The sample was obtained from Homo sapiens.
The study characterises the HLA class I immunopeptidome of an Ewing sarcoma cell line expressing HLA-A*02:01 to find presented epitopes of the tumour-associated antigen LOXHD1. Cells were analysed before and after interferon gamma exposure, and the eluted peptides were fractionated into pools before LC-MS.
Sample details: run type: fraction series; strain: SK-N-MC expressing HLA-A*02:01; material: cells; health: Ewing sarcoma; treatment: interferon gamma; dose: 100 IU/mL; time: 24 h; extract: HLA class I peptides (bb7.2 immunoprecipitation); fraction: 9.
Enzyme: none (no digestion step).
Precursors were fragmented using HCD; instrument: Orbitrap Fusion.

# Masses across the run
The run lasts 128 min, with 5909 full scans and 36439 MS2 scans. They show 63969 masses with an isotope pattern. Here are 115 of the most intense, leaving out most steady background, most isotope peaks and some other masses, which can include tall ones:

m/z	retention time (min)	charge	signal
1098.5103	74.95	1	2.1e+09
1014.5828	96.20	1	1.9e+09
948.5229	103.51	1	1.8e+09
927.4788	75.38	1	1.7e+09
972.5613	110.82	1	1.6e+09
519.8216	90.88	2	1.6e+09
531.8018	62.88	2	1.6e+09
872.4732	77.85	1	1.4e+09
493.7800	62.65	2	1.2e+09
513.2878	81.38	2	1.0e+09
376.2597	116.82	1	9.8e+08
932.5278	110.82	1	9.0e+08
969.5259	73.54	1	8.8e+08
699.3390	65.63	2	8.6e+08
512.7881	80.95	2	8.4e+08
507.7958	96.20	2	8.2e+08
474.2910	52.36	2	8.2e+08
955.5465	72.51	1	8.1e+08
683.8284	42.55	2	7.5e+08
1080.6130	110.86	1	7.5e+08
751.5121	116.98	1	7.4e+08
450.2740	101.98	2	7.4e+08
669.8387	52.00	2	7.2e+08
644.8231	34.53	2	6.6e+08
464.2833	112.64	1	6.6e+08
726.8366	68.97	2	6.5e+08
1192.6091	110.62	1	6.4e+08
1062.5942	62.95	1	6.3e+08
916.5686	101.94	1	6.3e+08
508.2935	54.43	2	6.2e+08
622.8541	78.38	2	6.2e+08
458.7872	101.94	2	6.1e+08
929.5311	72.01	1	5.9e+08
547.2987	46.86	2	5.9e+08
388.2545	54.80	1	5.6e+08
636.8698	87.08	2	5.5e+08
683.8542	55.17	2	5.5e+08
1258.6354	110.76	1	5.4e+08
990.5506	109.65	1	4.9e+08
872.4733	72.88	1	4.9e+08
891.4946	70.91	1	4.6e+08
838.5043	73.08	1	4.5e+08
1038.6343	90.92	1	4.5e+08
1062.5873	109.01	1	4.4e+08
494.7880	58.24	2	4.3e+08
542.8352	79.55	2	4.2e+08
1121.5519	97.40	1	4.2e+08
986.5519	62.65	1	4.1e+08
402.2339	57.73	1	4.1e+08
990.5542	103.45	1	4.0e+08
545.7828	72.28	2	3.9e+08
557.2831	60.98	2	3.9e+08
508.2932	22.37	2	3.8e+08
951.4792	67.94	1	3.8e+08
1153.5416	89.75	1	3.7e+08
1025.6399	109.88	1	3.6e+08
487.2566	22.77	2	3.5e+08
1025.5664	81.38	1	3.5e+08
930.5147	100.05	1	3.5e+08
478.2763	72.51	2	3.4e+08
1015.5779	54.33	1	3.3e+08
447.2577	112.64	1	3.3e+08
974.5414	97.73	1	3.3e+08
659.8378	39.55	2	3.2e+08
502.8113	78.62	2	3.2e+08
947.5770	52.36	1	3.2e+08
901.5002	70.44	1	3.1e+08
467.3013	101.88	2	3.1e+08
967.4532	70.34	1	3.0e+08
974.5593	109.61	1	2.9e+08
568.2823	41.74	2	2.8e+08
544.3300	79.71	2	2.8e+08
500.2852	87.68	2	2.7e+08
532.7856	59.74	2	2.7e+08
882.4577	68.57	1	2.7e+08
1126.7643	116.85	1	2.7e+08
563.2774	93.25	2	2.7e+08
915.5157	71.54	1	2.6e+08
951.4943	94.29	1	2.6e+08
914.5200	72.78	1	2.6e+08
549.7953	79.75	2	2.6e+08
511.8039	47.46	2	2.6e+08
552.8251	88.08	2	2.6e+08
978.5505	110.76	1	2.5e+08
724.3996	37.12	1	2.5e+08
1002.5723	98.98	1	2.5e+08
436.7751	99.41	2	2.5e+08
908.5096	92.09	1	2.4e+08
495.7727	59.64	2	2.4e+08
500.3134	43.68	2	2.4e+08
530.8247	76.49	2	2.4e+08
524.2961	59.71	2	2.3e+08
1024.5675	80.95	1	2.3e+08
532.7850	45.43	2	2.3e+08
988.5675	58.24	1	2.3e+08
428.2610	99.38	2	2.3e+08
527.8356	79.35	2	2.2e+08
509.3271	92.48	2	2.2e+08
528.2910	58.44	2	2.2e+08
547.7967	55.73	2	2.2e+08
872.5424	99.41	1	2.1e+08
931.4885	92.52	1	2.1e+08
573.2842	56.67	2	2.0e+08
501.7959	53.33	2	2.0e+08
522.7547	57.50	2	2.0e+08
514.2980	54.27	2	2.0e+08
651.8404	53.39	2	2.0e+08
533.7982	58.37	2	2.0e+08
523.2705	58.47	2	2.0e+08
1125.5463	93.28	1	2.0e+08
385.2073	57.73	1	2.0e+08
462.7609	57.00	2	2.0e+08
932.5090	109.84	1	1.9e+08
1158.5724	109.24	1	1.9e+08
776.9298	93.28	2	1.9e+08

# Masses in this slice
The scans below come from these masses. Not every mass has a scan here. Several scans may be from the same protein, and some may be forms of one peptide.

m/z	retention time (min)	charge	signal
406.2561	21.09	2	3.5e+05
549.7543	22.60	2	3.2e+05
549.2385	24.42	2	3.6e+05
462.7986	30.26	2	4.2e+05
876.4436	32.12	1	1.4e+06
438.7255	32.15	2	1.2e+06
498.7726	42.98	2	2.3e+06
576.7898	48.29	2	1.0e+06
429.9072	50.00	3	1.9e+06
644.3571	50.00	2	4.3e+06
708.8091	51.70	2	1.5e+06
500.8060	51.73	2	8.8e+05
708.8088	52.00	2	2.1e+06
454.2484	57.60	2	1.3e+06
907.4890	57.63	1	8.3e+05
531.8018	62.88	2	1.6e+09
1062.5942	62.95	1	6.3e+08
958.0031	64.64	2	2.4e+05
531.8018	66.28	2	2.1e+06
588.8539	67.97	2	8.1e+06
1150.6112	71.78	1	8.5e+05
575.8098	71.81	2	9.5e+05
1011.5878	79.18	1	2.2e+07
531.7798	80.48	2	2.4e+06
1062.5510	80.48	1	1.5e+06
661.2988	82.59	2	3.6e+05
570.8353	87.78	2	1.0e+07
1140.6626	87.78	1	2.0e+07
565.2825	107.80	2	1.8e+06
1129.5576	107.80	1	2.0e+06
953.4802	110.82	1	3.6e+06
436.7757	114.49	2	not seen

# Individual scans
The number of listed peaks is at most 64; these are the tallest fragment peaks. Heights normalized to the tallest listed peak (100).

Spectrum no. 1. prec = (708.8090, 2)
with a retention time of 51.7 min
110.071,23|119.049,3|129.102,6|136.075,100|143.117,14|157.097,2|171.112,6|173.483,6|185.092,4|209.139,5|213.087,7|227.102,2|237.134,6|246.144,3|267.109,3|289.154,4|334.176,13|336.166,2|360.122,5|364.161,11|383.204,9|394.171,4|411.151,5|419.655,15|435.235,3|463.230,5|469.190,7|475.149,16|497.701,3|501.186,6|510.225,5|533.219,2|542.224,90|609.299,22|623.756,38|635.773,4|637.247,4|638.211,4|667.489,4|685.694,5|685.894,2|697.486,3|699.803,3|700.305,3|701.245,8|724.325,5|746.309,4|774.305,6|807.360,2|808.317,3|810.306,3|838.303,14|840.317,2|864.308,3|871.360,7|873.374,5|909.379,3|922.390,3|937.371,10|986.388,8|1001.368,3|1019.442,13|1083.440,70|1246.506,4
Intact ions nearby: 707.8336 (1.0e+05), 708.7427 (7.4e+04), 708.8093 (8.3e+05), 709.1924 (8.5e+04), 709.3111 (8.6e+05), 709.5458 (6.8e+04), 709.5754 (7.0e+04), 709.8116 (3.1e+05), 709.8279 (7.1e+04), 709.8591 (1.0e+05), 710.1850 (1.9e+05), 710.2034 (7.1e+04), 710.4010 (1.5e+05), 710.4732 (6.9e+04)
Peak annotations: {"y3 +VGA": 246.144, "y4 +H": 383.204, "y6 +PE": 609.299, "y7 +D": 724.325, "y8 +M(+15.99)": 871.360, "y9 +D": 986.388, "y10 +P": 1083.440, "y10 2+": 542.224, "y11 +Y": 1246.506, "y11 2+": 623.756, "b2 +GL": 171.112, "b3 +Y": 334.176, "b7": 808.317, "b11 2+": 635.773, "y8-CH4SO": 807.360, "y9-CH4SO": 922.390, "y10-CH4SO": 1019.442, "y10-CH4SO 2+": 510.225, "y10-H2O 2+": 533.219, "a2": 143.117, "precursor-H2O 2+": 699.803, "VG-CO internal": 129.102, "VG internal": 157.097, "PD-CO internal": 185.092, "HV-CO internal": 209.139, "PD internal": 213.087, "PE internal": 227.102, "HV internal": 237.134, "EH internal": 267.109, "PDM(+15.99) internal": 360.122, "PEH internal": 364.161, "PEHV internal": 463.230, "PDM(+15.99)D internal": 475.149, "PDM(+15.99)DPE internal": 701.245, "imm. H": 110.071, "imm. Y": 136.075, "precursor-H2O 2+ iso1": 700.305}
Candidate: GLYPDM(+15.99)DPEHVGA, probability 99%
Source protein: Uroporphyrinogen decarboxylase (UROD, P06132)

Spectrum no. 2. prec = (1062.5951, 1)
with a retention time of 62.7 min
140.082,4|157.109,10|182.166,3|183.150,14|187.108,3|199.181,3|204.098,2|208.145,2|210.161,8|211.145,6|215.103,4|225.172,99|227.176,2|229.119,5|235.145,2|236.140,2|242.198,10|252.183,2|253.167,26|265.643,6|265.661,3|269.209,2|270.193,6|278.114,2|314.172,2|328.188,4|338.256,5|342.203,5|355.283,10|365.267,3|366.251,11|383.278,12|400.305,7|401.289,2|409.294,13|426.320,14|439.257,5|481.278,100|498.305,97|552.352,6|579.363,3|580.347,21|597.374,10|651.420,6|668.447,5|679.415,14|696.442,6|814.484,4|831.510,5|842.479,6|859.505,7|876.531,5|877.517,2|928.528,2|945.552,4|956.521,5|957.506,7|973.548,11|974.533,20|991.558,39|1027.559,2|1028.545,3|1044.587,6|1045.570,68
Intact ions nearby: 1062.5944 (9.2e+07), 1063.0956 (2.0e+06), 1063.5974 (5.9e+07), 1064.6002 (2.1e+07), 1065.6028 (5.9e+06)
Peak annotations: {"y2 +NA": 204.098, "b2 +RI": 270.193, "b3 +I": 383.278, "b4 +D": 498.305, "b5 +V": 597.374, "b6 +V": 696.442, "b7 +Y": 859.505, "b8 +N": 973.548, "b4-NH3": 481.278, "b5-H2O": 579.363, "b5-NH3": 580.347, "b6-NH3": 679.415, "b7-NH3": 842.479, "b8-NH3": 956.521, "a2": 242.198, "a3": 355.283, "a6": 668.447, "a7": 831.510, "a8": 945.552, "precursor-H2O": 1044.587, "precursor-NH3": 1045.570, "DV-CO internal": 187.108, "II-CO internal": 199.181, "DV internal": 215.103, "II internal": 227.176, "ID internal": 229.119, "YN internal": 278.114, "DVV internal": 314.172, "IDV internal": 328.188, "IID internal": 342.203}
Candidate: RIIDVVYNA, probability 99%
Source protein: Small ribosomal subunit protein eS8 (RPS8, P62241)

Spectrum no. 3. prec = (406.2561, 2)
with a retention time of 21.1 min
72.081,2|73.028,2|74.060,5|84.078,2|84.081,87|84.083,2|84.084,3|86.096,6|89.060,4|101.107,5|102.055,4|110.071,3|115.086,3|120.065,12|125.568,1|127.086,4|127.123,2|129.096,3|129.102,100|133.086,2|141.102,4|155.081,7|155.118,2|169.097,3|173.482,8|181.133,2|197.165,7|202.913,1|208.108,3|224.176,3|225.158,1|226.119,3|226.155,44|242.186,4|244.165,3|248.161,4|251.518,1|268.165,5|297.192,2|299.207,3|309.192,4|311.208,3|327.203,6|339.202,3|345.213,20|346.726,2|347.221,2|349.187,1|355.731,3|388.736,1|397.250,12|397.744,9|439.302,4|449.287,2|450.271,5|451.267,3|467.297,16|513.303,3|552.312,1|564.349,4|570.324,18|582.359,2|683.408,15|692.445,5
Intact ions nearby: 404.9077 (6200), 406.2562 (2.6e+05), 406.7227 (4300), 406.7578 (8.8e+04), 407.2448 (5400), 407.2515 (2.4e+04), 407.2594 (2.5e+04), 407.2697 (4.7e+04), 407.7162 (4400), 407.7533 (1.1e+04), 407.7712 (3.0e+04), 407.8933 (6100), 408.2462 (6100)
Peak annotations: {"y1 +T": 120.065, "y2 +K": 248.161, "y3 +P": 345.213, "y5 +PA": 513.303, "y6 +G": 570.324, "y7 +L": 683.408, "b2 +KL": 242.186, "b3 +G": 299.207, "b5 +PA": 467.297, "b6 +P": 564.349, "b7 +K": 692.445, "b7 2+": 346.726, "y1-H2O": 102.055, "y3-H2O": 327.203, "y6-H2O": 552.312, "b2-H2O": 224.176, "b2-NH3": 225.158, "b5-H2O": 449.287, "b5-NH3": 450.271, "a1": 101.107, "a5": 439.302, "precursor-H2O 2+": 397.250, "precursor-NH3 2+": 397.744, "GPA internal": 226.119, "LGP internal": 268.165, "APK internal": 297.192, "LGPA internal": 339.202, "imm. T": 74.060, "imm. K-NH3": 84.081, "imm. L/I": 86.096}
Candidate: KLGPAPKT, probability 99%
Source protein: Helicase-like transcription factor (HLTF, Q14527)

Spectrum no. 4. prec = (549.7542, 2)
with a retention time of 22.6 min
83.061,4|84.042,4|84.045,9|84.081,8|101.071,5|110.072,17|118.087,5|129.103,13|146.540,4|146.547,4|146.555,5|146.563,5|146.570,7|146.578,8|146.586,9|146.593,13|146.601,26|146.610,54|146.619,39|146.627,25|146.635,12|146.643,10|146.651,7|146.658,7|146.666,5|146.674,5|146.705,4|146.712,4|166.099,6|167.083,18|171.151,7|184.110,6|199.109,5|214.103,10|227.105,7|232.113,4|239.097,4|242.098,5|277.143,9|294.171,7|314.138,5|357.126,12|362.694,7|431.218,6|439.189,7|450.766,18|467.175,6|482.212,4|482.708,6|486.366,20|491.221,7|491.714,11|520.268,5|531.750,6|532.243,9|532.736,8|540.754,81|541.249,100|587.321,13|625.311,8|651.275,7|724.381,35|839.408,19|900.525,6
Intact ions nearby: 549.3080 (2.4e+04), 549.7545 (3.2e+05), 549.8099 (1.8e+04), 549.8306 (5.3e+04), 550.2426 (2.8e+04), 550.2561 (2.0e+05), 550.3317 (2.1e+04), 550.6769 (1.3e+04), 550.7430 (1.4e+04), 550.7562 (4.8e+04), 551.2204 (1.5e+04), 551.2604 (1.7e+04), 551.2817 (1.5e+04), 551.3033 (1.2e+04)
Peak annotations: {"y1 +V": 118.087, "y4 +PES": 431.218, "y5 +R": 587.321, "y6 +H": 724.381, "y6 2+": 362.694, "y7 +D": 839.408, "b8 2+": 491.221, "b2-H2O": 242.098, "b3-H2O": 357.126, "b5-NH3": 651.275, "b7-NH3 2+": 439.189, "b8-H2O 2+": 482.212, "b8-NH3 2+": 482.708, "a1": 101.071, "a2": 232.113, "precursor-H2O 2+": 540.754, "precursor-NH3 2+": 541.249, "PE-CO internal": 199.109, "PE internal": 227.105, "HR internal": 294.171, "PES internal": 314.138, "HRPE internal": 520.268, "imm. E-H2O": 84.045, "imm. H": 110.072}
Candidate: QMDHRPESV, probability 99%
Source protein: Protein downstream neighbor of Son (DONSON, Q9NYP3)

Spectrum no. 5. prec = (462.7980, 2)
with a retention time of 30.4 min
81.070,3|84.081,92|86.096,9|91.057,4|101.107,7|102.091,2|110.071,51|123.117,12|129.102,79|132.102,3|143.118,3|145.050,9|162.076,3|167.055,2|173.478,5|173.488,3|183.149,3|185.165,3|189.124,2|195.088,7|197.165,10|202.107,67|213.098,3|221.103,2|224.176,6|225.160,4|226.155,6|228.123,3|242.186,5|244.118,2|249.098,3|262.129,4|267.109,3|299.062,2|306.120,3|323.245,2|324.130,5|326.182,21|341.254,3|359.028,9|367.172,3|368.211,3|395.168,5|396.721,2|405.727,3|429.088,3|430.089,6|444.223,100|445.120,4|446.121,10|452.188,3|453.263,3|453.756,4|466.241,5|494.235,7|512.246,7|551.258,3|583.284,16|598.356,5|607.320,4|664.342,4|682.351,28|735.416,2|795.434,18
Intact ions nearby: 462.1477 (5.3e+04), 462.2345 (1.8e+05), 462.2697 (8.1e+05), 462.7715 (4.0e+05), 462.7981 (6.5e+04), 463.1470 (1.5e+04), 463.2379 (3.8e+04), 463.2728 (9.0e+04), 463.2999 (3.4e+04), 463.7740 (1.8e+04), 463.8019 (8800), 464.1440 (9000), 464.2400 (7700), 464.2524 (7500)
Peak annotations: {"y1 +L": 132.102, "b2 +KL": 242.186, "b2-H2O": 224.176, "b2-NH3": 225.160, "a1": 101.107, "imm. K-NH3": 84.081, "imm. L/I": 86.096}
Candidate: KLGPAPKTL, probability 40%
Source protein: Helicase-like transcription factor (HLTF, Q14527), if the peptide is right
Looks chimeric with: KLVAGEHGL/2 at m/z 462.27, with y2 189.124, y3 326.182, b3 341.254, y5 512.246, y6 583.284, b6 598.356, y7 682.351, b7 735.416, y8 795.434

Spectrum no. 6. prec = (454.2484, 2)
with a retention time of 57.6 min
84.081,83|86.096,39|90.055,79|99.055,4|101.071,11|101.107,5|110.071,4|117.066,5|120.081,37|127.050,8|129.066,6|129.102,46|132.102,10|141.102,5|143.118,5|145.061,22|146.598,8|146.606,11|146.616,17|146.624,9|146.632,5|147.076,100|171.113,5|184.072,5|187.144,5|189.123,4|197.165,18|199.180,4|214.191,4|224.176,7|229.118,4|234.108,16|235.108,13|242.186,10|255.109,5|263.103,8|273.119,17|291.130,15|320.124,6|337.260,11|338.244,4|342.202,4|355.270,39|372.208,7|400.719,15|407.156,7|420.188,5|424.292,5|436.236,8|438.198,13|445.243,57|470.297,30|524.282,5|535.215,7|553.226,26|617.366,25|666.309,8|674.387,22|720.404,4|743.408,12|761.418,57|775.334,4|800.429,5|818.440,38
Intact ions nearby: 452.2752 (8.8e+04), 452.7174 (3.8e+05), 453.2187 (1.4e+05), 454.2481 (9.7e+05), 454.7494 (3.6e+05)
Peak annotations: {"y1 +A": 90.055, "y2 +G": 147.076, "y3 +S": 234.108, "y4 +G": 291.130, "y5 +F": 438.198, "y6 +D": 553.226, "y7 +I": 666.309, "b2 +KL": 242.186, "b3 +I": 355.270, "b4 +D": 470.297, "b5 +F": 617.366, "b6 +G": 674.387, "b7 +S": 761.418, "b8 +G": 818.440, "y2-H2O": 129.066, "y4-H2O": 273.119, "y5-H2O": 420.188, "y6-H2O": 535.215, "b2-H2O": 224.176, "b3-H2O": 337.260, "b3-NH3": 338.244, "b7-H2O": 743.408, "b7-H2O 2+": 372.208, "b8-H2O": 800.429, "b8-H2O 2+": 400.719, "a1": 101.107, "a2": 214.191, "precursor-H2O 2+": 445.243, "GS-CO internal": 117.066, "GS-H2O internal": 127.050, "GS internal": 145.061, "ID internal": 229.118, "DF-CO internal": 235.108, "DF internal": 263.103, "DFG internal": 320.124, "LID internal": 342.202, "DFGS internal": 407.156, "imm. K-NH3": 84.081, "imm. L/I": 86.096, "imm. F": 120.081}
Candidate: KLIDFGSGA, probability 99%
Source protein: Serine/threonine-protein kinase pim-3 (PIM3, Q86V86) (or a close relative)

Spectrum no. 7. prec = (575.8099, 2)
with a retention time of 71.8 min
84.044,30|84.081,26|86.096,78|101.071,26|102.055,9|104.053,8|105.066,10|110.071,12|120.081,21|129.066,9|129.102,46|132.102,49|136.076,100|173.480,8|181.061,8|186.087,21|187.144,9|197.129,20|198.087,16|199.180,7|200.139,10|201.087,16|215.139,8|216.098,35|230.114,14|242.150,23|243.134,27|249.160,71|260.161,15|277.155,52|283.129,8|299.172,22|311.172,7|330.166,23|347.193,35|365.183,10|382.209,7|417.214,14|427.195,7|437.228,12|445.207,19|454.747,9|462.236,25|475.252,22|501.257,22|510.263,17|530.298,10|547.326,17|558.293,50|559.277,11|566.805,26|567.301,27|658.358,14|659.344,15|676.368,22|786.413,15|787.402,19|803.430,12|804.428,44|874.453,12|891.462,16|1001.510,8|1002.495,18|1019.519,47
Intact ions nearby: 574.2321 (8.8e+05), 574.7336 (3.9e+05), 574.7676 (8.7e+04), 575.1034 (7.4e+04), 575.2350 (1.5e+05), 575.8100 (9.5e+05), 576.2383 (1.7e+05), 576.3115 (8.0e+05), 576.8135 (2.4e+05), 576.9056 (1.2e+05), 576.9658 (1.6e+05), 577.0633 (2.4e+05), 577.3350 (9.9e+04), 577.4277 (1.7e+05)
Peak annotations: {"y1 +I": 132.102, "y2 +Q": 260.161, "y3 +S": 347.193, "y4 +Q": 475.252, "y7 +NLT": 803.430, "b2 +YL": 277.155, "b4 +AN": 462.236, "b6 +LT": 676.368, "b7 +Q": 804.428, "b8 +S": 891.462, "b9 +Q": 1019.519, "y2-H2O": 242.150, "y2-NH3": 243.134, "y3-NH3": 330.166, "y5-NH3": 559.277, "b4-NH3": 445.207, "b5-NH3": 558.293, "b6-H2O": 658.358, "b6-NH3": 659.344, "b7-H2O": 786.413, "b7-NH3": 787.402, "b9-H2O": 1001.510, "b9-NH3": 1002.495, "a2": 249.160, "precursor-H2O 2+": 566.805, "precursor-NH3 2+": 567.301, "AN internal": 186.087, "LT-CO internal": 187.144, "LT-H2O internal": 197.129, "QS-H2O internal": 198.087, "LT internal": 215.139, "QS internal": 216.098, "TQ internal": 230.114, "LAN internal": 299.172, "imm. Q-NH3": 84.044, "imm. L/I": 86.096, "imm. Q": 101.071, "imm. Y": 136.076}
Candidate: YLANLTQSQI, probability 99%
Source protein: Eukaryotic translation initiation factor 3 subunit F (EIF3F, O00303)

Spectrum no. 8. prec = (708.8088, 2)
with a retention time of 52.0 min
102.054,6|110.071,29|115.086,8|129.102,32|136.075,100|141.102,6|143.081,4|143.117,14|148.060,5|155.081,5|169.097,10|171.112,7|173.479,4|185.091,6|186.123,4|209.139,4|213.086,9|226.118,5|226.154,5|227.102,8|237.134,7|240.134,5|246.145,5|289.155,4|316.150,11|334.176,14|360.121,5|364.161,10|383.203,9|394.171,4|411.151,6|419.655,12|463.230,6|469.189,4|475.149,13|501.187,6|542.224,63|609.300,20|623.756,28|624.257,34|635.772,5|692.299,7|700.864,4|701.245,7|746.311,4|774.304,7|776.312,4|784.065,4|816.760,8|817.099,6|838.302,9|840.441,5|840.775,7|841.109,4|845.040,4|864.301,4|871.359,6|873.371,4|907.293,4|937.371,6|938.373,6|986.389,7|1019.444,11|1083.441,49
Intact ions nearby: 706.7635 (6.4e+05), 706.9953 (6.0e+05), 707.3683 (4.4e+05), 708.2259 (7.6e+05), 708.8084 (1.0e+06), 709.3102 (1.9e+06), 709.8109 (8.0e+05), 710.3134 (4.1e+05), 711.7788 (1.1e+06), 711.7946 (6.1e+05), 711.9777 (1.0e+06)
Same precursor as scan 1 and at about the same time. The peaks in common include that scan's y3, y4, y6, y8, y9, y10, y10 2+ and y11 2+.
Peak annotations: {"y3 +VGA": 246.145, "y4 +H": 383.203, "y6 +PE": 609.300, "y8 +M(+15.99)D": 871.359, "y9 +D": 986.389, "y10 +P": 1083.441, "y10 2+": 542.224, "y11 2+ +Y": 623.756, "b2 +GL": 171.112, "b3 +Y": 334.176, "b11 2+": 635.772, "y10-CH4SO": 1019.444, "a2": 143.117, "PD-CO internal": 185.091, "HV-CO internal": 209.139, "PD internal": 213.086, "PE internal": 227.102, "HV internal": 237.134, "PDM(+15.99) internal": 360.121, "PEH internal": 364.161, "PEHV internal": 463.230, "PDM(+15.99)D internal": 475.149, "PDM(+15.99)DPE internal": 701.245, "imm. E": 102.054, "imm. H": 110.071, "imm. Y": 136.075, "y11 2+ iso1": 624.257}
Candidate: GLYPDM(+15.99)DPEHVGA, probability 99%
Source protein: Uroporphyrinogen decarboxylase (UROD, P06132)

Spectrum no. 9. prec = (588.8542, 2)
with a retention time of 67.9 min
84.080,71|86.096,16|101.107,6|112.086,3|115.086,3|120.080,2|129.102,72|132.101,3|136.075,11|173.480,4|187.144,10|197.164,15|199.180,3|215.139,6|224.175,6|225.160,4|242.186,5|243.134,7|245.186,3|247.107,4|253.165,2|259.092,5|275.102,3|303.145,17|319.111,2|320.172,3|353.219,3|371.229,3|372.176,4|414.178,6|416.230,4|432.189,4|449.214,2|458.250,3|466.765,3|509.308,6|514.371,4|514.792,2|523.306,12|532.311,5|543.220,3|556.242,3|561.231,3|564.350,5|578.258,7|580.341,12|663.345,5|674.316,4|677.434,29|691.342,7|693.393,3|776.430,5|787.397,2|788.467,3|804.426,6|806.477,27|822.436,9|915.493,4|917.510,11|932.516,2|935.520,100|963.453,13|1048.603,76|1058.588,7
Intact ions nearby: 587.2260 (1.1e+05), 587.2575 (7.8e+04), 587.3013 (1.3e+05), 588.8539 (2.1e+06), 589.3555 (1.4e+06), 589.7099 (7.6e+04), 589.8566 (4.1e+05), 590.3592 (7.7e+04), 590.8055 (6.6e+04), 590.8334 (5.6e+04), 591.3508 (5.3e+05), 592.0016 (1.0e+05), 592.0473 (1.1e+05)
Peak annotations: {"y1 +L": 132.101, "y2 +L": 245.186, "y4 +RL": 514.371, "y5 +Y": 677.434, "y6 +E": 806.477, "y7 +E": 935.520, "y8 +L": 1048.603, "b2 +KL": 242.186, "b3 +E": 371.229, "b7": 932.516, "b7 2+": 466.765, "b8 2+ +L": 523.306, "y6-H2O": 788.467, "y7-H2O": 917.510, "b2-H2O": 224.175, "b2-NH3": 225.160, "b3-H2O": 353.219, "b7-NH3": 915.493, "b7-NH3 2+": 458.250, "b8-NH3 2+": 514.792, "a1": 101.107, "precursor-NH3 2+": 580.341, "LE-CO internal": 215.139, "LE internal": 243.134, "EE internal": 259.092, "YR internal": 320.172, "LEE internal": 372.176, "EYR internal": 449.214, "EEYR internal": 578.258, "imm. K-NH3": 84.080, "imm. L/I": 86.096, "imm. R-NH3": 112.086, "imm. Y": 136.075}
Candidate: KLEEYRLLL, probability 99%
Source protein: Antiviral innate immune response receptor RIG-I (RIGI, O95786)

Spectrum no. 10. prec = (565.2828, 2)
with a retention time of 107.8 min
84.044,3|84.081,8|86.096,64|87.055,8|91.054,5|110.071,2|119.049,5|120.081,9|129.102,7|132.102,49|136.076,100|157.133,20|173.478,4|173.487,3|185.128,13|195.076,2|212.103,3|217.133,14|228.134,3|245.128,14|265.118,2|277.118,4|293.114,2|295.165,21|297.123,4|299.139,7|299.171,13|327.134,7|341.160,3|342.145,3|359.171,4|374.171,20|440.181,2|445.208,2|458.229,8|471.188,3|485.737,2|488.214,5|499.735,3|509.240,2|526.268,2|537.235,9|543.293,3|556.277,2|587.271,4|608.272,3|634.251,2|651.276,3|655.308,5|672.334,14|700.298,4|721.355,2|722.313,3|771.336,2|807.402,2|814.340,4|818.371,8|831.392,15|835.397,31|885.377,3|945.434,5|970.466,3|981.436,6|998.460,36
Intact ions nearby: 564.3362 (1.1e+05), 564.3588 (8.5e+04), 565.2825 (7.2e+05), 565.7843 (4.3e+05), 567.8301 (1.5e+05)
Peak annotations: {"y1 +I": 132.102, "y2 +Y": 295.165, "y3 +Y": 458.229, "y4 +E": 587.271, "y6 +PF": 831.392, "y7 +N": 945.434, "b2 +AL": 185.128, "b3 +N": 299.171, "b5 +PF": 543.293, "b6 +E": 672.334, "b7 +Y": 835.397, "b8 +Y": 998.460, "b5-NH3": 526.268, "b6-NH3": 655.308, "b7-NH3": 818.371, "b8-NH3": 981.436, "a2": 157.133, "a7": 807.402, "a8": 970.466, "precursor-H2O 2+": 556.277, "NP internal": 212.103, "PF-CO internal": 217.133, "LN internal": 228.134, "PF internal": 245.128, "EY-CO internal": 265.118, "FE internal": 277.118, "EY internal": 293.114, "YY-CO internal": 299.139, "YY internal": 327.134, "NPF internal": 359.171, "PFE internal": 374.171, "FEY internal": 440.181, "NPFE internal": 488.214, "PFEY internal": 537.235, "PFEYY internal": 700.298, "imm. E-H2O": 84.044, "imm. L/I": 86.096, "imm. N": 87.055, "imm. F": 120.081, "imm. Y": 136.076}
Candidate: ALNPFEYYI, probability 99%
Source protein: Sphingomyelin phosphodiesterase 4 (SMPD4, Q9NXE4)

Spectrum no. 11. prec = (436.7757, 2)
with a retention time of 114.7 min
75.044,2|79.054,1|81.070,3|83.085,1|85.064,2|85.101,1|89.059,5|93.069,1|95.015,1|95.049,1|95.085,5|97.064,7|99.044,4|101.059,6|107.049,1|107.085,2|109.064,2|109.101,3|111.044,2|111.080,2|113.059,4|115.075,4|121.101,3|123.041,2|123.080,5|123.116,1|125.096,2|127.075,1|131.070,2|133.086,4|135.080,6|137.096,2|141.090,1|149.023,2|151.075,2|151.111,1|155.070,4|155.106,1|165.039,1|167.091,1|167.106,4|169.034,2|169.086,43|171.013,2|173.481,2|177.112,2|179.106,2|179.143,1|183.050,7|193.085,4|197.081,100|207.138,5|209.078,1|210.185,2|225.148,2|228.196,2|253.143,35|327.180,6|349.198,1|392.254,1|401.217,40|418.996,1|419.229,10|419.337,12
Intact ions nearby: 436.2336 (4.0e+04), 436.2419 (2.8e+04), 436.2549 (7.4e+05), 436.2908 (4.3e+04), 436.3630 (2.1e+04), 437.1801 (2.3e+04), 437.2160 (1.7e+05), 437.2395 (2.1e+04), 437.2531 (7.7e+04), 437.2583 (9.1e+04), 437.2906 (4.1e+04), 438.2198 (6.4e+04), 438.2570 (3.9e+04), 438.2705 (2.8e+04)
Peak annotations: no ion series assigned
Candidate: none found

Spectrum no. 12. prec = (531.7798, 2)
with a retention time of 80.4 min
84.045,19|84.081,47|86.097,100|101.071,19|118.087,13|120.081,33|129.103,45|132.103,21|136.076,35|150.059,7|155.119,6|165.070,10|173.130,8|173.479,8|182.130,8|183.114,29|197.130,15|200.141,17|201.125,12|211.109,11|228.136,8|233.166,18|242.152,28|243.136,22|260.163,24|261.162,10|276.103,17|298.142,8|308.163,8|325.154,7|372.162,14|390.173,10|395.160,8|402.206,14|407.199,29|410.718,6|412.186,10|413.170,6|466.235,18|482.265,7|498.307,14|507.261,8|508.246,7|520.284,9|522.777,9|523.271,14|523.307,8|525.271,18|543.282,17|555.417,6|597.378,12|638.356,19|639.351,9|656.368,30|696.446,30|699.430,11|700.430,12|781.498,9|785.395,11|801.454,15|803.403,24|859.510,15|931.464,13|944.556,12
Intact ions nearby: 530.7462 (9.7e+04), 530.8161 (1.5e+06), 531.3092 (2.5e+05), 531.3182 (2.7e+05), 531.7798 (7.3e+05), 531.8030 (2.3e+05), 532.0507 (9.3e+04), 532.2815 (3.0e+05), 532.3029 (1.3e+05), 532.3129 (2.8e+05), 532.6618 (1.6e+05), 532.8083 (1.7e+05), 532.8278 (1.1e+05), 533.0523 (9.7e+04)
Peak annotations: {"y1 +I": 132.103, "y2 +Q": 260.163, "y3 +M(+15.99)": 407.199, "y4 +I": 520.284, "b2 +QV": 228.136, "b5 +DSL": 543.282, "b6 +I": 656.368, "b7 +M(+15.99)": 803.403, "b8 +Q": 931.464, "y2-H2O": 242.152, "y2-NH3": 243.136, "y3-NH3": 390.173, "b2-NH3": 211.109, "b3-H2O": 325.154, "b4-H2O": 412.186, "b4-NH3": 413.170, "b5-H2O": 525.271, "b6-H2O": 638.356, "b7-H2O": 785.395, "a1": 101.071, "a2": 200.141, "precursor-H2O 2+": 522.777, "precursor-NH3 2+": 523.271, "SL-CO internal": 173.130, "SL-H2O internal": 183.114, "SL internal": 201.125, "M(+15.99)Q internal": 276.103, "imm. Q-NH3": 84.045, "imm. L/I": 86.097}
Candidate: QVDSLIM(+15.99)QI, probability 99%
Source protein: Charged multivesicular body protein 1a (CHMP1A, Q9HD42)

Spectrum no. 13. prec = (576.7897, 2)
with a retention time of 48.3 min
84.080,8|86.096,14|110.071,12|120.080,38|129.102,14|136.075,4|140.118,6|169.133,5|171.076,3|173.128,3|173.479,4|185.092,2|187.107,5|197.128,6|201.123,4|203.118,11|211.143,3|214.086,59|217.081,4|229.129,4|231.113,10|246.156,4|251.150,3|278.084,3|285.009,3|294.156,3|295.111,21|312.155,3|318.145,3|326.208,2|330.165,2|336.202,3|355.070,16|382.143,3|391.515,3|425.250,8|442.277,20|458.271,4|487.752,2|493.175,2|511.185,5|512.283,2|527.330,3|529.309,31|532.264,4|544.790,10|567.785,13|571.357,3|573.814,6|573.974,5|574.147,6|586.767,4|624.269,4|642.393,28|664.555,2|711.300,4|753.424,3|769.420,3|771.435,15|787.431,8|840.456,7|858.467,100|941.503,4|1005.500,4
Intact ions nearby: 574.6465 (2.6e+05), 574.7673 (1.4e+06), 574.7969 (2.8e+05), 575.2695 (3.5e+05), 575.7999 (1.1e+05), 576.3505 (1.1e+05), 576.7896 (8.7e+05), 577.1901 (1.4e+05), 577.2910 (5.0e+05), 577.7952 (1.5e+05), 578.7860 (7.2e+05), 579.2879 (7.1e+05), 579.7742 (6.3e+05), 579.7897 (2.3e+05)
Peak annotations: {"y2 +RA": 246.156, "y4 +PV": 442.277, "y5 +S": 529.309, "y6 +L": 642.393, "y7 +E": 771.435, "y8 +S": 858.467, "y9 +M(+15.99)": 1005.500, "b2 +FM(+15.99)": 295.111, "b3 +S": 382.143, "b4 +E": 511.185, "b5 +L": 624.269, "b6 +S": 711.300, "b9 2+ +PVR": 532.264, "y2-NH3": 229.129, "y4-NH3": 425.250, "y5-NH3": 512.283, "y7-H2O": 753.424, "y8-H2O": 840.456, "y9-CH4SO": 941.503, "b2-CH4SO": 231.113, "b3-CH4SO": 318.145, "b4-H2O": 493.175, "precursor-CH4SO 2+": 544.790, "precursor-H2O 2+": 567.785, "PV-CO internal": 169.133, "LS-CO internal": 173.128, "SP internal": 185.092, "PV internal": 197.128, "LS internal": 201.123, "SE internal": 217.081, "SEL-H2O internal": 312.155, "SEL internal": 330.165, "imm. L/I": 86.096, "imm. F": 120.080}
Candidate: FM(+15.99)SELSPVRA, probability 99%
Source protein: Mini-chromosome maintenance complex-binding protein (MCMBP, Q9BTE3)

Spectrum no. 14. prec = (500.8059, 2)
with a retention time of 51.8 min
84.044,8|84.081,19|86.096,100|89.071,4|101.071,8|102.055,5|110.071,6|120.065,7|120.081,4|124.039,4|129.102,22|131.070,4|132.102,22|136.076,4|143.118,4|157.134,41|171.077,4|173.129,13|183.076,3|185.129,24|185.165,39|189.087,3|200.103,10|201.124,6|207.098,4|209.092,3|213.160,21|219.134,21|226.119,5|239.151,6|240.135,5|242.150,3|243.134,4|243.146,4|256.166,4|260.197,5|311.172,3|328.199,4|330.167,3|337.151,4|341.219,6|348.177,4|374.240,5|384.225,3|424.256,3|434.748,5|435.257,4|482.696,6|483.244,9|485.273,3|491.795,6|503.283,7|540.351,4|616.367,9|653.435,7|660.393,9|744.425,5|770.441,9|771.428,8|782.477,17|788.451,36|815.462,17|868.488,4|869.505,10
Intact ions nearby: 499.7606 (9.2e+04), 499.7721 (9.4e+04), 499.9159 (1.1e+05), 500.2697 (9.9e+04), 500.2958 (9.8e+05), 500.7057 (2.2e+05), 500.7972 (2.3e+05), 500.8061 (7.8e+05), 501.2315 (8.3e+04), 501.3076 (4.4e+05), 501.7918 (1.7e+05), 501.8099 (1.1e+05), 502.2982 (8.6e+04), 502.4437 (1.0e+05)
Peak annotations: {"y1 +I": 132.102, "y2 +S": 219.134, "y3 +E": 348.177, "y6 +KAL": 660.393, "y7 +Q": 788.451, "b2 +VI": 213.160, "b3 +Q": 341.219, "b5 +KA": 540.351, "b6 +L": 653.435, "b7 +E": 782.477, "b8 +S": 869.505, "b8 2+": 435.257, "y2-H2O": 201.124, "y3-H2O": 330.167, "y7-H2O": 770.441, "y7-NH3": 771.428, "a2": 185.165, "AL-CO internal": 157.134, "AL internal": 185.129, "IQ internal": 242.150, "LE internal": 243.134, "QKA internal": 328.199, "imm. E-H2O": 84.044, "imm. K-NH3": 84.081, "imm. L/I": 86.096, "imm. Q": 101.071, "imm. E": 102.055}
Candidate: VIQKALESI, probability 99%
Source protein: Pumilio homolog 2 (PUM2, Q8TB72)

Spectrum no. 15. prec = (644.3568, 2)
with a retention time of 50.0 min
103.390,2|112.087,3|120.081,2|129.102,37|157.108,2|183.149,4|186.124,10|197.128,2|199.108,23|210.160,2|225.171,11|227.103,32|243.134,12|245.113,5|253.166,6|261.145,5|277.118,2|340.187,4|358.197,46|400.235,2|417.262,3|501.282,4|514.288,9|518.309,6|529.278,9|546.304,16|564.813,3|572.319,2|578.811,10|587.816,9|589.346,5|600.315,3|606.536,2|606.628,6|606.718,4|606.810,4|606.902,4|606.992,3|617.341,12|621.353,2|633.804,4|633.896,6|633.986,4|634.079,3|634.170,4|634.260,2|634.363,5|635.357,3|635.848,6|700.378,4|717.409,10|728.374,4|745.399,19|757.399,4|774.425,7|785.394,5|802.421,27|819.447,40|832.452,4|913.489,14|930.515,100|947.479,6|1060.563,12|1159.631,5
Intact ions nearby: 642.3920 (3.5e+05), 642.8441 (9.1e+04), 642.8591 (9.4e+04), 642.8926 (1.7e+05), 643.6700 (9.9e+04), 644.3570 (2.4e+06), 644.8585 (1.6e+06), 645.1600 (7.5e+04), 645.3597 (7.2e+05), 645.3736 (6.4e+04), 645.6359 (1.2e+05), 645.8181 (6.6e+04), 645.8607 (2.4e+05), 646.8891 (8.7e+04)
Peak annotations: {"y2 +EL": 261.145, "y3 +P": 358.197, "b3 +RLF": 417.262, "b4 +E": 546.304, "b5 +A": 617.341, "b6 +Q": 745.399, "b7 +G": 802.421, "b8 +K": 930.515, "b9 2+ +P": 514.288, "b10 2+ +E": 578.811, "y2-H2O": 243.134, "y3-H2O": 340.187, "b2-NH3": 253.166, "b3-NH3": 400.235, "b4-NH3": 529.278, "b5-NH3": 600.315, "b6-NH3": 728.374, "b7-NH3": 785.394, "b8-NH3": 913.489, "a4": 518.309, "a5": 589.346, "a6": 717.409, "a7": 774.425, "precursor-H2O 2+": 635.357, "precursor-NH3 2+": 635.848, "GK internal": 186.124, "PE-CO internal": 199.108, "PE internal": 227.103, "FE internal": 277.118, "imm. R-NH3": 112.087, "imm. F": 120.081}
Candidate: RLFEAQGKPEL, probability 99%
Source protein: p53 and DNA damage-regulated protein 1 (PDRG1, Q9NUG6)
Looks chimeric with: KVIDDTNITRL/2 at m/z 644.37, with y7 832.452, y8 947.479, y9 1060.563, y10 1159.631

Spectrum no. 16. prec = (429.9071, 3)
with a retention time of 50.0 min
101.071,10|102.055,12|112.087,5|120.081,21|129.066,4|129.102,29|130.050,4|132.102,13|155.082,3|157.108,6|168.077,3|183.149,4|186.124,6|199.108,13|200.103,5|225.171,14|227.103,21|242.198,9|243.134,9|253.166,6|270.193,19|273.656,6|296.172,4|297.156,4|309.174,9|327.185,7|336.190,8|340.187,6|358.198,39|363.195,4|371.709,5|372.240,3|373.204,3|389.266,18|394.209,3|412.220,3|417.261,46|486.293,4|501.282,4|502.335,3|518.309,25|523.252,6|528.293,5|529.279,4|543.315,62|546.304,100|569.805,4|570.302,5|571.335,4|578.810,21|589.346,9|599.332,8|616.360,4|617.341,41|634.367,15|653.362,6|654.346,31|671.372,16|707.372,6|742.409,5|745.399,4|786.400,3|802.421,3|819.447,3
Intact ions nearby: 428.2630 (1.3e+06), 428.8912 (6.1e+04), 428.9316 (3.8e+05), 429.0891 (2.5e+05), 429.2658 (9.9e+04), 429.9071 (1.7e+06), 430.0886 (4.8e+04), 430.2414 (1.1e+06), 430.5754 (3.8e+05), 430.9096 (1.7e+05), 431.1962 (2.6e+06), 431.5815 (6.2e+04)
Same neutral mass as scan 15, at another charge and at about the same time. Shared peaks include scan 15's b3, b4, b5, b6, b7, b10 2+ and y3.
Peak annotations: {"y1 +L": 132.102, "y3 +PE": 358.198, "y4 +K": 486.293, "y5 +G": 543.315, "y6 +Q": 671.372, "y6 2+": 336.190, "y7 +A": 742.409, "y7 2+": 371.709, "b2 +RL": 270.193, "b3 +F": 417.261, "b4 +E": 546.304, "b4 2+": 273.656, "b5 +A": 617.341, "b5 2+": 309.174, "b6 +Q": 745.399, "b6 2+": 373.204, "b7 +G": 802.421, "b10 2+ +KPE": 578.810, "y2-H2O": 243.134, "y3-H2O": 340.187, "y6-H2O": 653.362, "y6-NH3": 654.346, "y6-H2O 2+": 327.185, "y7-NH3 2+": 363.195, "b2-NH3": 253.166, "b4-H2O": 528.293, "b4-NH3": 529.279, "b5-H2O": 599.332, "b10-H2O 2+": 569.805, "b10-NH3 2+": 570.302, "a2": 242.198, "a3": 389.266, "a4": 518.309, "a5": 589.346, "GK internal": 186.124, "PE-CO internal": 199.108, "AQ internal": 200.103, "PE internal": 227.103, "GKPE internal": 412.220, "imm. Q": 101.071, "imm. E": 102.055, "imm. R-NH3": 112.087, "imm. F": 120.081}
Candidate: RLFEAQGKPEL, probability 99%
Source protein: p53 and DNA damage-regulated protein 1 (PDRG1, Q9NUG6)

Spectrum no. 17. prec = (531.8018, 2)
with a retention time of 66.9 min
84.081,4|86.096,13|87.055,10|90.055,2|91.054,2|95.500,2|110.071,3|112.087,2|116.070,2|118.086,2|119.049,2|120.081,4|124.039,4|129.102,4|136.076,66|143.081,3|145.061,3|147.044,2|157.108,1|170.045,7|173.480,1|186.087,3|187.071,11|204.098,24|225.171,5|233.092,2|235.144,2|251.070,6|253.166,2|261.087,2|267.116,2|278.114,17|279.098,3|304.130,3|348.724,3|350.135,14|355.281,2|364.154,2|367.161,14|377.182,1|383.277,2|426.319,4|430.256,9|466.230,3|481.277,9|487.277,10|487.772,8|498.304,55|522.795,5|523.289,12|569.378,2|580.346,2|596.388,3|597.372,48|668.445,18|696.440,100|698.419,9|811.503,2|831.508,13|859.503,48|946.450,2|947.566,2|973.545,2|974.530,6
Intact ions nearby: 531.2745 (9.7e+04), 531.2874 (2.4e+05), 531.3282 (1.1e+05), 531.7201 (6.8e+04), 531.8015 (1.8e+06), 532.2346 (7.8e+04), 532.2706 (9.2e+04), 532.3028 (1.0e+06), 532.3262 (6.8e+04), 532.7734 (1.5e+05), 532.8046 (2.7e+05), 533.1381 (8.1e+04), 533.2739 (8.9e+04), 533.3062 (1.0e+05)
The same neutral mass as scan 2, at another charge, but 4 min later. Recurring here: that scan's b3, b4, b5, b6, b7, b8 and y2.
Peak annotations: {"y1 +A": 90.055, "y2 +N": 204.098, "y3 +Y": 367.161, "y4 +V": 466.230, "b3 +RII": 383.277, "b4 +D": 498.304, "b5 +V": 597.372, "b6 +V": 696.440, "b6 2+": 348.724, "b7 +Y": 859.503, "b7 2+": 430.256, "b8 +N": 973.545, "b8 2+": 487.277, "y2-H2O": 186.087, "y2-NH3": 187.071, "y3-NH3": 350.135, "b2-NH3": 253.166, "b4-NH3": 481.277, "b5-NH3": 580.346, "a3": 355.281, "a5": 569.378, "a6": 668.445, "a7": 831.508, "precursor-H2O 2+": 522.795, "precursor-NH3 2+": 523.289, "YN internal": 278.114, "VYN internal": 377.182, "imm. L/I": 86.096, "imm. N": 87.055, "imm. R-NH3": 112.087, "imm. Y": 136.076}
Candidate: RIIDVVYNA, probability 99%
Source protein: Small ribosomal subunit protein eS8 (RPS8, P62241)

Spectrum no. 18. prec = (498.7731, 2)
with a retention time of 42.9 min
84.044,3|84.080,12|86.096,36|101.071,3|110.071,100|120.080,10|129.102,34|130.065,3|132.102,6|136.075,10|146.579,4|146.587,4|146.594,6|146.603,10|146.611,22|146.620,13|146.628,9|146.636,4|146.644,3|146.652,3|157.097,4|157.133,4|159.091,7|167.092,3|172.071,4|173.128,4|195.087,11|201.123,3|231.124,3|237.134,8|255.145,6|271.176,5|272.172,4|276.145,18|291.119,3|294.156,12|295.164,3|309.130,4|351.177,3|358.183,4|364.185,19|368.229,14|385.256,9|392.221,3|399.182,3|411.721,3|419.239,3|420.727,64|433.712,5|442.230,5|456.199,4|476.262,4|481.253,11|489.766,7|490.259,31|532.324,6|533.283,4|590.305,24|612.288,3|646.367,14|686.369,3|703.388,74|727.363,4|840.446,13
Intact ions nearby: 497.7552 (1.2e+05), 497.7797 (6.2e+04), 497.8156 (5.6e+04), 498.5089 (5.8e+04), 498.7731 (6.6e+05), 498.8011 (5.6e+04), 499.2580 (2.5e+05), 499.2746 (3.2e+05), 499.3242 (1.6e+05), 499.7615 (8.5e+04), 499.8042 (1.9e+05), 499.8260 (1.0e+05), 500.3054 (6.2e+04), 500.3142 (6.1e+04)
Peak annotations: {"y1 +L": 132.102, "y3 +PR": 385.256, "y4 +F": 532.324, "y5 +N": 646.367, "y6 +G": 703.388, "y7 +H": 840.446, "y7 2+": 420.727, "b2 +GV": 157.097, "b3 +H": 294.156, "b4 +G": 351.177, "b6 +NF": 612.288, "y2-NH3": 271.176, "y3-NH3": 368.229, "b3-H2O": 276.145, "a2": 129.102, "precursor-H2O 2+": 489.766, "precursor-NH3 2+": 490.259, "HG-CO internal": 167.092, "GN internal": 172.071, "HG internal": 195.087, "VH internal": 237.134, "HGN internal": 309.130, "HGNF internal": 456.199, "imm. L/I": 86.096, "imm. H": 110.071, "imm. F": 120.080}
Candidate: GVHGNFPRL, probability 99%
Source protein: Helicase-like transcription factor (HLTF, Q14527)

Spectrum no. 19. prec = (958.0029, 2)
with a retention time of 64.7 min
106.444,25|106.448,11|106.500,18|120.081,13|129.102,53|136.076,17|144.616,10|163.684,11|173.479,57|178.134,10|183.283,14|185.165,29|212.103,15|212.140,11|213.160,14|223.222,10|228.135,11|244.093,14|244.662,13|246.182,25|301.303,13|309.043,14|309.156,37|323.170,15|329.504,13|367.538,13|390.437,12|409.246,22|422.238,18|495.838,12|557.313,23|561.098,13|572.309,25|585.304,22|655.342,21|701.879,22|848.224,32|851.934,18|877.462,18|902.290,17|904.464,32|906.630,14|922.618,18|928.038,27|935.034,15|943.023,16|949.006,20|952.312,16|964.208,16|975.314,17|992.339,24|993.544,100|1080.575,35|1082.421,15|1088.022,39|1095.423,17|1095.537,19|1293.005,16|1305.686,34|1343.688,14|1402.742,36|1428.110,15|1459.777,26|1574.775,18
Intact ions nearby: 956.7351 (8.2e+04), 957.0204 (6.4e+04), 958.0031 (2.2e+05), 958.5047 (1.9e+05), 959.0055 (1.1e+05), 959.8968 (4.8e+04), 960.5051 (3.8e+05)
Peak annotations: {"y2 +KV": 246.182, "y3 +Y": 409.246, "y4 +Y": 572.309, "y8": 993.544, "y9 +S": 1080.575, "y11 +PQ": 1305.686, "y12 +P": 1402.742, "y12 2+": 701.879, "y13 +G": 1459.777, "y14 +D": 1574.775, "y15 2+ +Q": 851.934, "b2 +IV": 213.160, "b13": 1343.688, "b9-H2O": 904.464, "a2": 185.165, "precursor-H2O 2+": 949.006, "PPN internal": 309.156, "PPQ internal": 323.170, "PPNI internal": 422.238, "PPNIY internal": 585.304, "imm. Y": 136.076}
Candidate: IVQDGPPQSPPNIYYKV, probability 99%
Source protein: Ephrin-B3 (EFNB3, Q15768)

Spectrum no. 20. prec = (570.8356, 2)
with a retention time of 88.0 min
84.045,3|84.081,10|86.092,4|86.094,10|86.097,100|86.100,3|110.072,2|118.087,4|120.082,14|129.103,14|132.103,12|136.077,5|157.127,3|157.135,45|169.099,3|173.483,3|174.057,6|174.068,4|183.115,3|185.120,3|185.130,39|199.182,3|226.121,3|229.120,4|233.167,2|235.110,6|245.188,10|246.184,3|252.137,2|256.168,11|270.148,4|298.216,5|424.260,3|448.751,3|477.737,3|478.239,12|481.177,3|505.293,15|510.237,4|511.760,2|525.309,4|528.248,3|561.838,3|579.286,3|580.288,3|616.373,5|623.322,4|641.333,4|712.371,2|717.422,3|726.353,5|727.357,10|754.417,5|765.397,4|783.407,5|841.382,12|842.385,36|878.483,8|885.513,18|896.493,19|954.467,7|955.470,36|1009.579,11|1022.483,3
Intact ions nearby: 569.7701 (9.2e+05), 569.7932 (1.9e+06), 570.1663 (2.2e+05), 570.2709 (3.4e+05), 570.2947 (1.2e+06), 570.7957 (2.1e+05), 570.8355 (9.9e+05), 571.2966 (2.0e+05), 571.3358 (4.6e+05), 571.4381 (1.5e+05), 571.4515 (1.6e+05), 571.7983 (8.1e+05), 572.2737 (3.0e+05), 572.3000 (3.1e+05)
Peak annotations: {"y1 +L": 132.103, "y2 +L": 245.188, "y7": 616.373, "y8 +T": 717.422, "y10 +PA": 885.513, "b2 +AL": 185.130, "b3 +A": 256.168, "b5 +PA": 424.260, "b6 +T": 525.309, "b10": 783.407, "b11 +L": 896.493, "b12 +L": 1009.579, "b10-H2O": 765.397, "b11-H2O": 878.483, "a2": 157.135, "precursor-H2O 2+": 561.838, "AP internal": 169.099, "PAT-H2O internal": 252.137, "PAT internal": 270.148, "imm. L/I": 86.097}
Candidate: ALAPATGGGSLLL, probability 99%
Source protein: Apolipoprotein L6 (APOL6, Q9BWW8)

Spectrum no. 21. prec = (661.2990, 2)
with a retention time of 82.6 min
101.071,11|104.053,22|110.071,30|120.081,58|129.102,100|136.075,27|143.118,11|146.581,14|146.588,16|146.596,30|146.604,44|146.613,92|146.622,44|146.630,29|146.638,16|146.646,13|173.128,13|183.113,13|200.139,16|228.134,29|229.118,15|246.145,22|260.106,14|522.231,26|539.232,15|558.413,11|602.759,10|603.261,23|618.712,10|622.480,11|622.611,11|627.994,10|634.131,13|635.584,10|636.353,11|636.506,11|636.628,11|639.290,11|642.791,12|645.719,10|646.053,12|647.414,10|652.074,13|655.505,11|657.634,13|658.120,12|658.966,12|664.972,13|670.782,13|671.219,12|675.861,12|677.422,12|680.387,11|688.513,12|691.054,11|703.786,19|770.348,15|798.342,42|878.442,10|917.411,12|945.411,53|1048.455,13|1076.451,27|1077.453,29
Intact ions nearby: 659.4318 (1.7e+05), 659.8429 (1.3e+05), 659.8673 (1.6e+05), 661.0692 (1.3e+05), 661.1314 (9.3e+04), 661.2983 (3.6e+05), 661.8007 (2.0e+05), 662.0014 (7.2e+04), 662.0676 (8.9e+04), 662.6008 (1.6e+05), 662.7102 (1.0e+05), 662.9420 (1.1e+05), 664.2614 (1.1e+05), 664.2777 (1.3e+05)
Peak annotations: {"y2 +QV": 246.145, "b4": 522.231, "b6 +FE": 798.342, "b7 +F": 945.411, "b8 +M": 1076.451, "b9 2+ +Q": 602.759, "y2-H2O": 228.134, "y2-NH3": 229.118, "a6": 770.348, "a7": 917.411, "a8": 1048.455, "imm. Q": 101.071, "imm. M": 104.053, "imm. F": 120.081, "imm. Y": 136.075, "b8 iso1": 1077.453}
Candidate: RSYDFEFMQV, probability 99%
Source protein: Vacuolar protein sorting-associated protein 26A (VPS26A, O75436)

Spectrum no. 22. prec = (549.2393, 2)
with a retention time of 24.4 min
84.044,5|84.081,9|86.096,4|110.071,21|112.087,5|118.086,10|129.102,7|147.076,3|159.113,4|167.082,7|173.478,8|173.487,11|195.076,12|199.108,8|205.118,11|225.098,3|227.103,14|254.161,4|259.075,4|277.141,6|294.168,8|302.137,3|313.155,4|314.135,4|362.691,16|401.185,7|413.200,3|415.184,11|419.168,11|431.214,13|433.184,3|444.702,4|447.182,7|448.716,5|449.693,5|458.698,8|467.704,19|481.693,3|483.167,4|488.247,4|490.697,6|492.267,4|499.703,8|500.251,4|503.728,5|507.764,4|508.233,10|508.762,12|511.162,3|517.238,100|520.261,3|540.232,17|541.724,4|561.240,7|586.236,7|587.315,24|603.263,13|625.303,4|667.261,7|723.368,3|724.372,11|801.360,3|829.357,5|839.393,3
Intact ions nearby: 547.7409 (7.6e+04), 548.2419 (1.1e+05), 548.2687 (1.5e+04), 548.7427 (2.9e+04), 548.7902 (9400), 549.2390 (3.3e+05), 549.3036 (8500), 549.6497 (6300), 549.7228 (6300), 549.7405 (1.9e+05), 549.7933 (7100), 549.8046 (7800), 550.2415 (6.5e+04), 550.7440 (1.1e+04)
Against scan 4, the neutral mass is about 1.03 Da lighter. Shared peaks include scan 4's y1, y4, y5, y6, y6 2+ and y7. Moved by the same mass, divided by the ion's charge: that scan's b8 2+ to 490.697.
Peak annotations: {"y1 +V": 118.086, "y2 +S": 205.118, "y4 +PE": 431.214, "y5 +R": 587.315, "y6 +H": 724.372, "y6 2+": 362.691, "y7 +D": 839.393, "b2 +(-17.03)-QM(+15.99)": 259.075, "b4 +DH": 511.162, "b5 +R": 667.261, "b7 2+ +PE": 447.182, "b8 2+ +S": 490.697, "y4-H2O": 413.200, "b2-CH4SO": 195.076, "b5-CH4SO": 603.263, "b7-CH4SO": 829.357, "b8-H2O 2+": 481.693, "a1": 84.044, "a4": 483.167, "precursor-CH4SO 2+": 517.238, "precursor-H2O 2+": 540.232, "PES internal": 314.135, "HRPE internal": 520.261, "imm. H": 110.071, "imm. R-NH3": 112.087}
Candidate: (-17.03)-QM(+15.99)DHRPESV, probability 99%
Source protein: Protein downstream neighbor of Son (DONSON, Q9NYP3)

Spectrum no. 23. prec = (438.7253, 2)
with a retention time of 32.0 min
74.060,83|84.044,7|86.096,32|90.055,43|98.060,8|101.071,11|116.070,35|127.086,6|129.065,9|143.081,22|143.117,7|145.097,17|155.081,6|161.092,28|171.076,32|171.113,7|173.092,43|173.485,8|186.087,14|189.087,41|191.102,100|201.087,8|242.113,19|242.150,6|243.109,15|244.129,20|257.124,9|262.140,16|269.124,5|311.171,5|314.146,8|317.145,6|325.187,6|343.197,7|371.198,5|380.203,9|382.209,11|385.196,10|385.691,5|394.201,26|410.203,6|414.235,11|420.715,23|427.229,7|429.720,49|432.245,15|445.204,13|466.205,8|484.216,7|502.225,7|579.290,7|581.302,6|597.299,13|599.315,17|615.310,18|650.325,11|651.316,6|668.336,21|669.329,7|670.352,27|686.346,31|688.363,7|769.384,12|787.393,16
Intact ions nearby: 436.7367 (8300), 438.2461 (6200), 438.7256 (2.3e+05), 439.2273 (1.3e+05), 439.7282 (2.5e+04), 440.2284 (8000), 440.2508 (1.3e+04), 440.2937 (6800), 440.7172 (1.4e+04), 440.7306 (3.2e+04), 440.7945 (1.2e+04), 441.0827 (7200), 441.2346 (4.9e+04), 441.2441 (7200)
Peak annotations: {"y1 +A": 90.055, "y2 +T": 191.102, "y3 +A": 262.140, "y5 +GL": 432.245, "y8 +AGQ": 688.363, "b2 +ST": 189.087, "b4 +AG": 317.145, "b5 +Q": 445.204, "b6 +G": 502.225, "b7 +L": 615.310, "b8 +A": 686.346, "b9 +T": 787.393, "y2-H2O": 173.092, "y3-H2O": 244.129, "y5-H2O": 414.235, "y7-H2O": 599.315, "y8-H2O": 670.352, "b2-H2O": 171.076, "b3-H2O": 242.113, "b6-H2O": 484.216, "b7-H2O": 597.299, "b8-H2O": 668.336, "b9-H2O": 769.384, "a2": 161.092, "precursor-H2O 2+": 429.720, "AG internal": 129.065, "GL-CO internal": 143.117, "GL internal": 171.113, "GQ internal": 186.087, "GLA internal": 242.150, "GQG internal": 243.109, "AGQ internal": 257.124, "AGQG internal": 314.146, "GLAT internal": 343.197, "imm. T": 74.060, "imm. Q-NH3": 84.044, "imm. L/I": 86.096, "imm. Q": 101.071}
Candidate: STAGQGLATA, probability 99%
Source protein: Apolipoprotein L6 (APOL6, Q9BWW8)

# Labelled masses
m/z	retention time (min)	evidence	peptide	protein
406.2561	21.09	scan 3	KLGPAPKT	HLTF
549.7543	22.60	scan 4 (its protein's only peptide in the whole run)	QMDHRPESV	DONSON (rests on one peptide)
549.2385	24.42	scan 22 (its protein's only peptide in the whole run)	(-17.03)-QM(+15.99)DHRPESV	DONSON (rests on one peptide)
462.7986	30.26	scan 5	KLGPAPKTL (only a guess)	HLTF, if the peptide is right
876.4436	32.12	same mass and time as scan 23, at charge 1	STAGQGLATA	APOL6
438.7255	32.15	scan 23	STAGQGLATA	APOL6
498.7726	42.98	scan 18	GVHGNFPRL	HLTF
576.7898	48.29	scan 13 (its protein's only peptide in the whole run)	FM(+15.99)SELSPVRA	MCMBP (rests on one peptide)
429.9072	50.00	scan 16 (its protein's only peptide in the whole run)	RLFEAQGKPEL	PDRG1 (rests on one peptide)
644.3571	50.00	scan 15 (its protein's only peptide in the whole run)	RLFEAQGKPEL	PDRG1 (rests on one peptide)
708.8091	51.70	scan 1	GLYPDM(+15.99)DPEHVGA	UROD
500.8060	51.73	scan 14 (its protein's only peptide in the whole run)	VIQKALESI	PUM2 (rests on one peptide)
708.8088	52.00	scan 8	GLYPDM(+15.99)DPEHVGA	UROD
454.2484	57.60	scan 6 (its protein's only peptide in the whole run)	KLIDFGSGA	PIM3 (or a close relative) (rests on one peptide)
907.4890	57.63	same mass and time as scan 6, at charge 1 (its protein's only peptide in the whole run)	KLIDFGSGA	PIM3 (or a close relative) (rests on one peptide)
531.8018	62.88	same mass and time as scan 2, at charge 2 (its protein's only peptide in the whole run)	RIIDVVYNA	RPS8 (rests on one peptide)
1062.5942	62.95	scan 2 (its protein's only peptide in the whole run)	RIIDVVYNA	RPS8 (rests on one peptide)
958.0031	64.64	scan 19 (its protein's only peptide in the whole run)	IVQDGPPQSPPNIYYKV	EFNB3 (rests on one peptide)
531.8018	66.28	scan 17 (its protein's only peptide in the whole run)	RIIDVVYNA	RPS8 (rests on one peptide)
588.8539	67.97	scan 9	KLEEYRLLL	RIGI
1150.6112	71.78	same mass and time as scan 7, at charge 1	YLANLTQSQI	EIF3F
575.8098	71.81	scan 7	YLANLTQSQI	EIF3F
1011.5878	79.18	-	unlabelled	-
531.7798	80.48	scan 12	QVDSLIM(+15.99)QI	CHMP1A
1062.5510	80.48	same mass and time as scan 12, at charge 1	QVDSLIM(+15.99)QI	CHMP1A
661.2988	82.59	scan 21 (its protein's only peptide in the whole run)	RSYDFEFMQV	VPS26A (rests on one peptide)
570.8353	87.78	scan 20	ALAPATGGGSLLL	APOL6
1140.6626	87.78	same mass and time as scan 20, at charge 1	ALAPATGGGSLLL	APOL6
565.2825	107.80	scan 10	ALNPFEYYI	SMPD4
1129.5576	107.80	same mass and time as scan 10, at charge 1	ALNPFEYYI	SMPD4
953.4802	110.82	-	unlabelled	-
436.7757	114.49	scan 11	unlabelled	-

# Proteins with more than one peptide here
- Scans 3 and 18: 2 peptides of Helicase-like transcription factor (HLTF, Q14527). These scans cover residues 20-28 and 170-177 of its 1009 residues. Scan 5 may belong here too.
- Scans 20 and 23: 2 peptides of Apolipoprotein L6 (APOL6, Q9BWW8). These scans cover residues 97-119 of its 343 residues.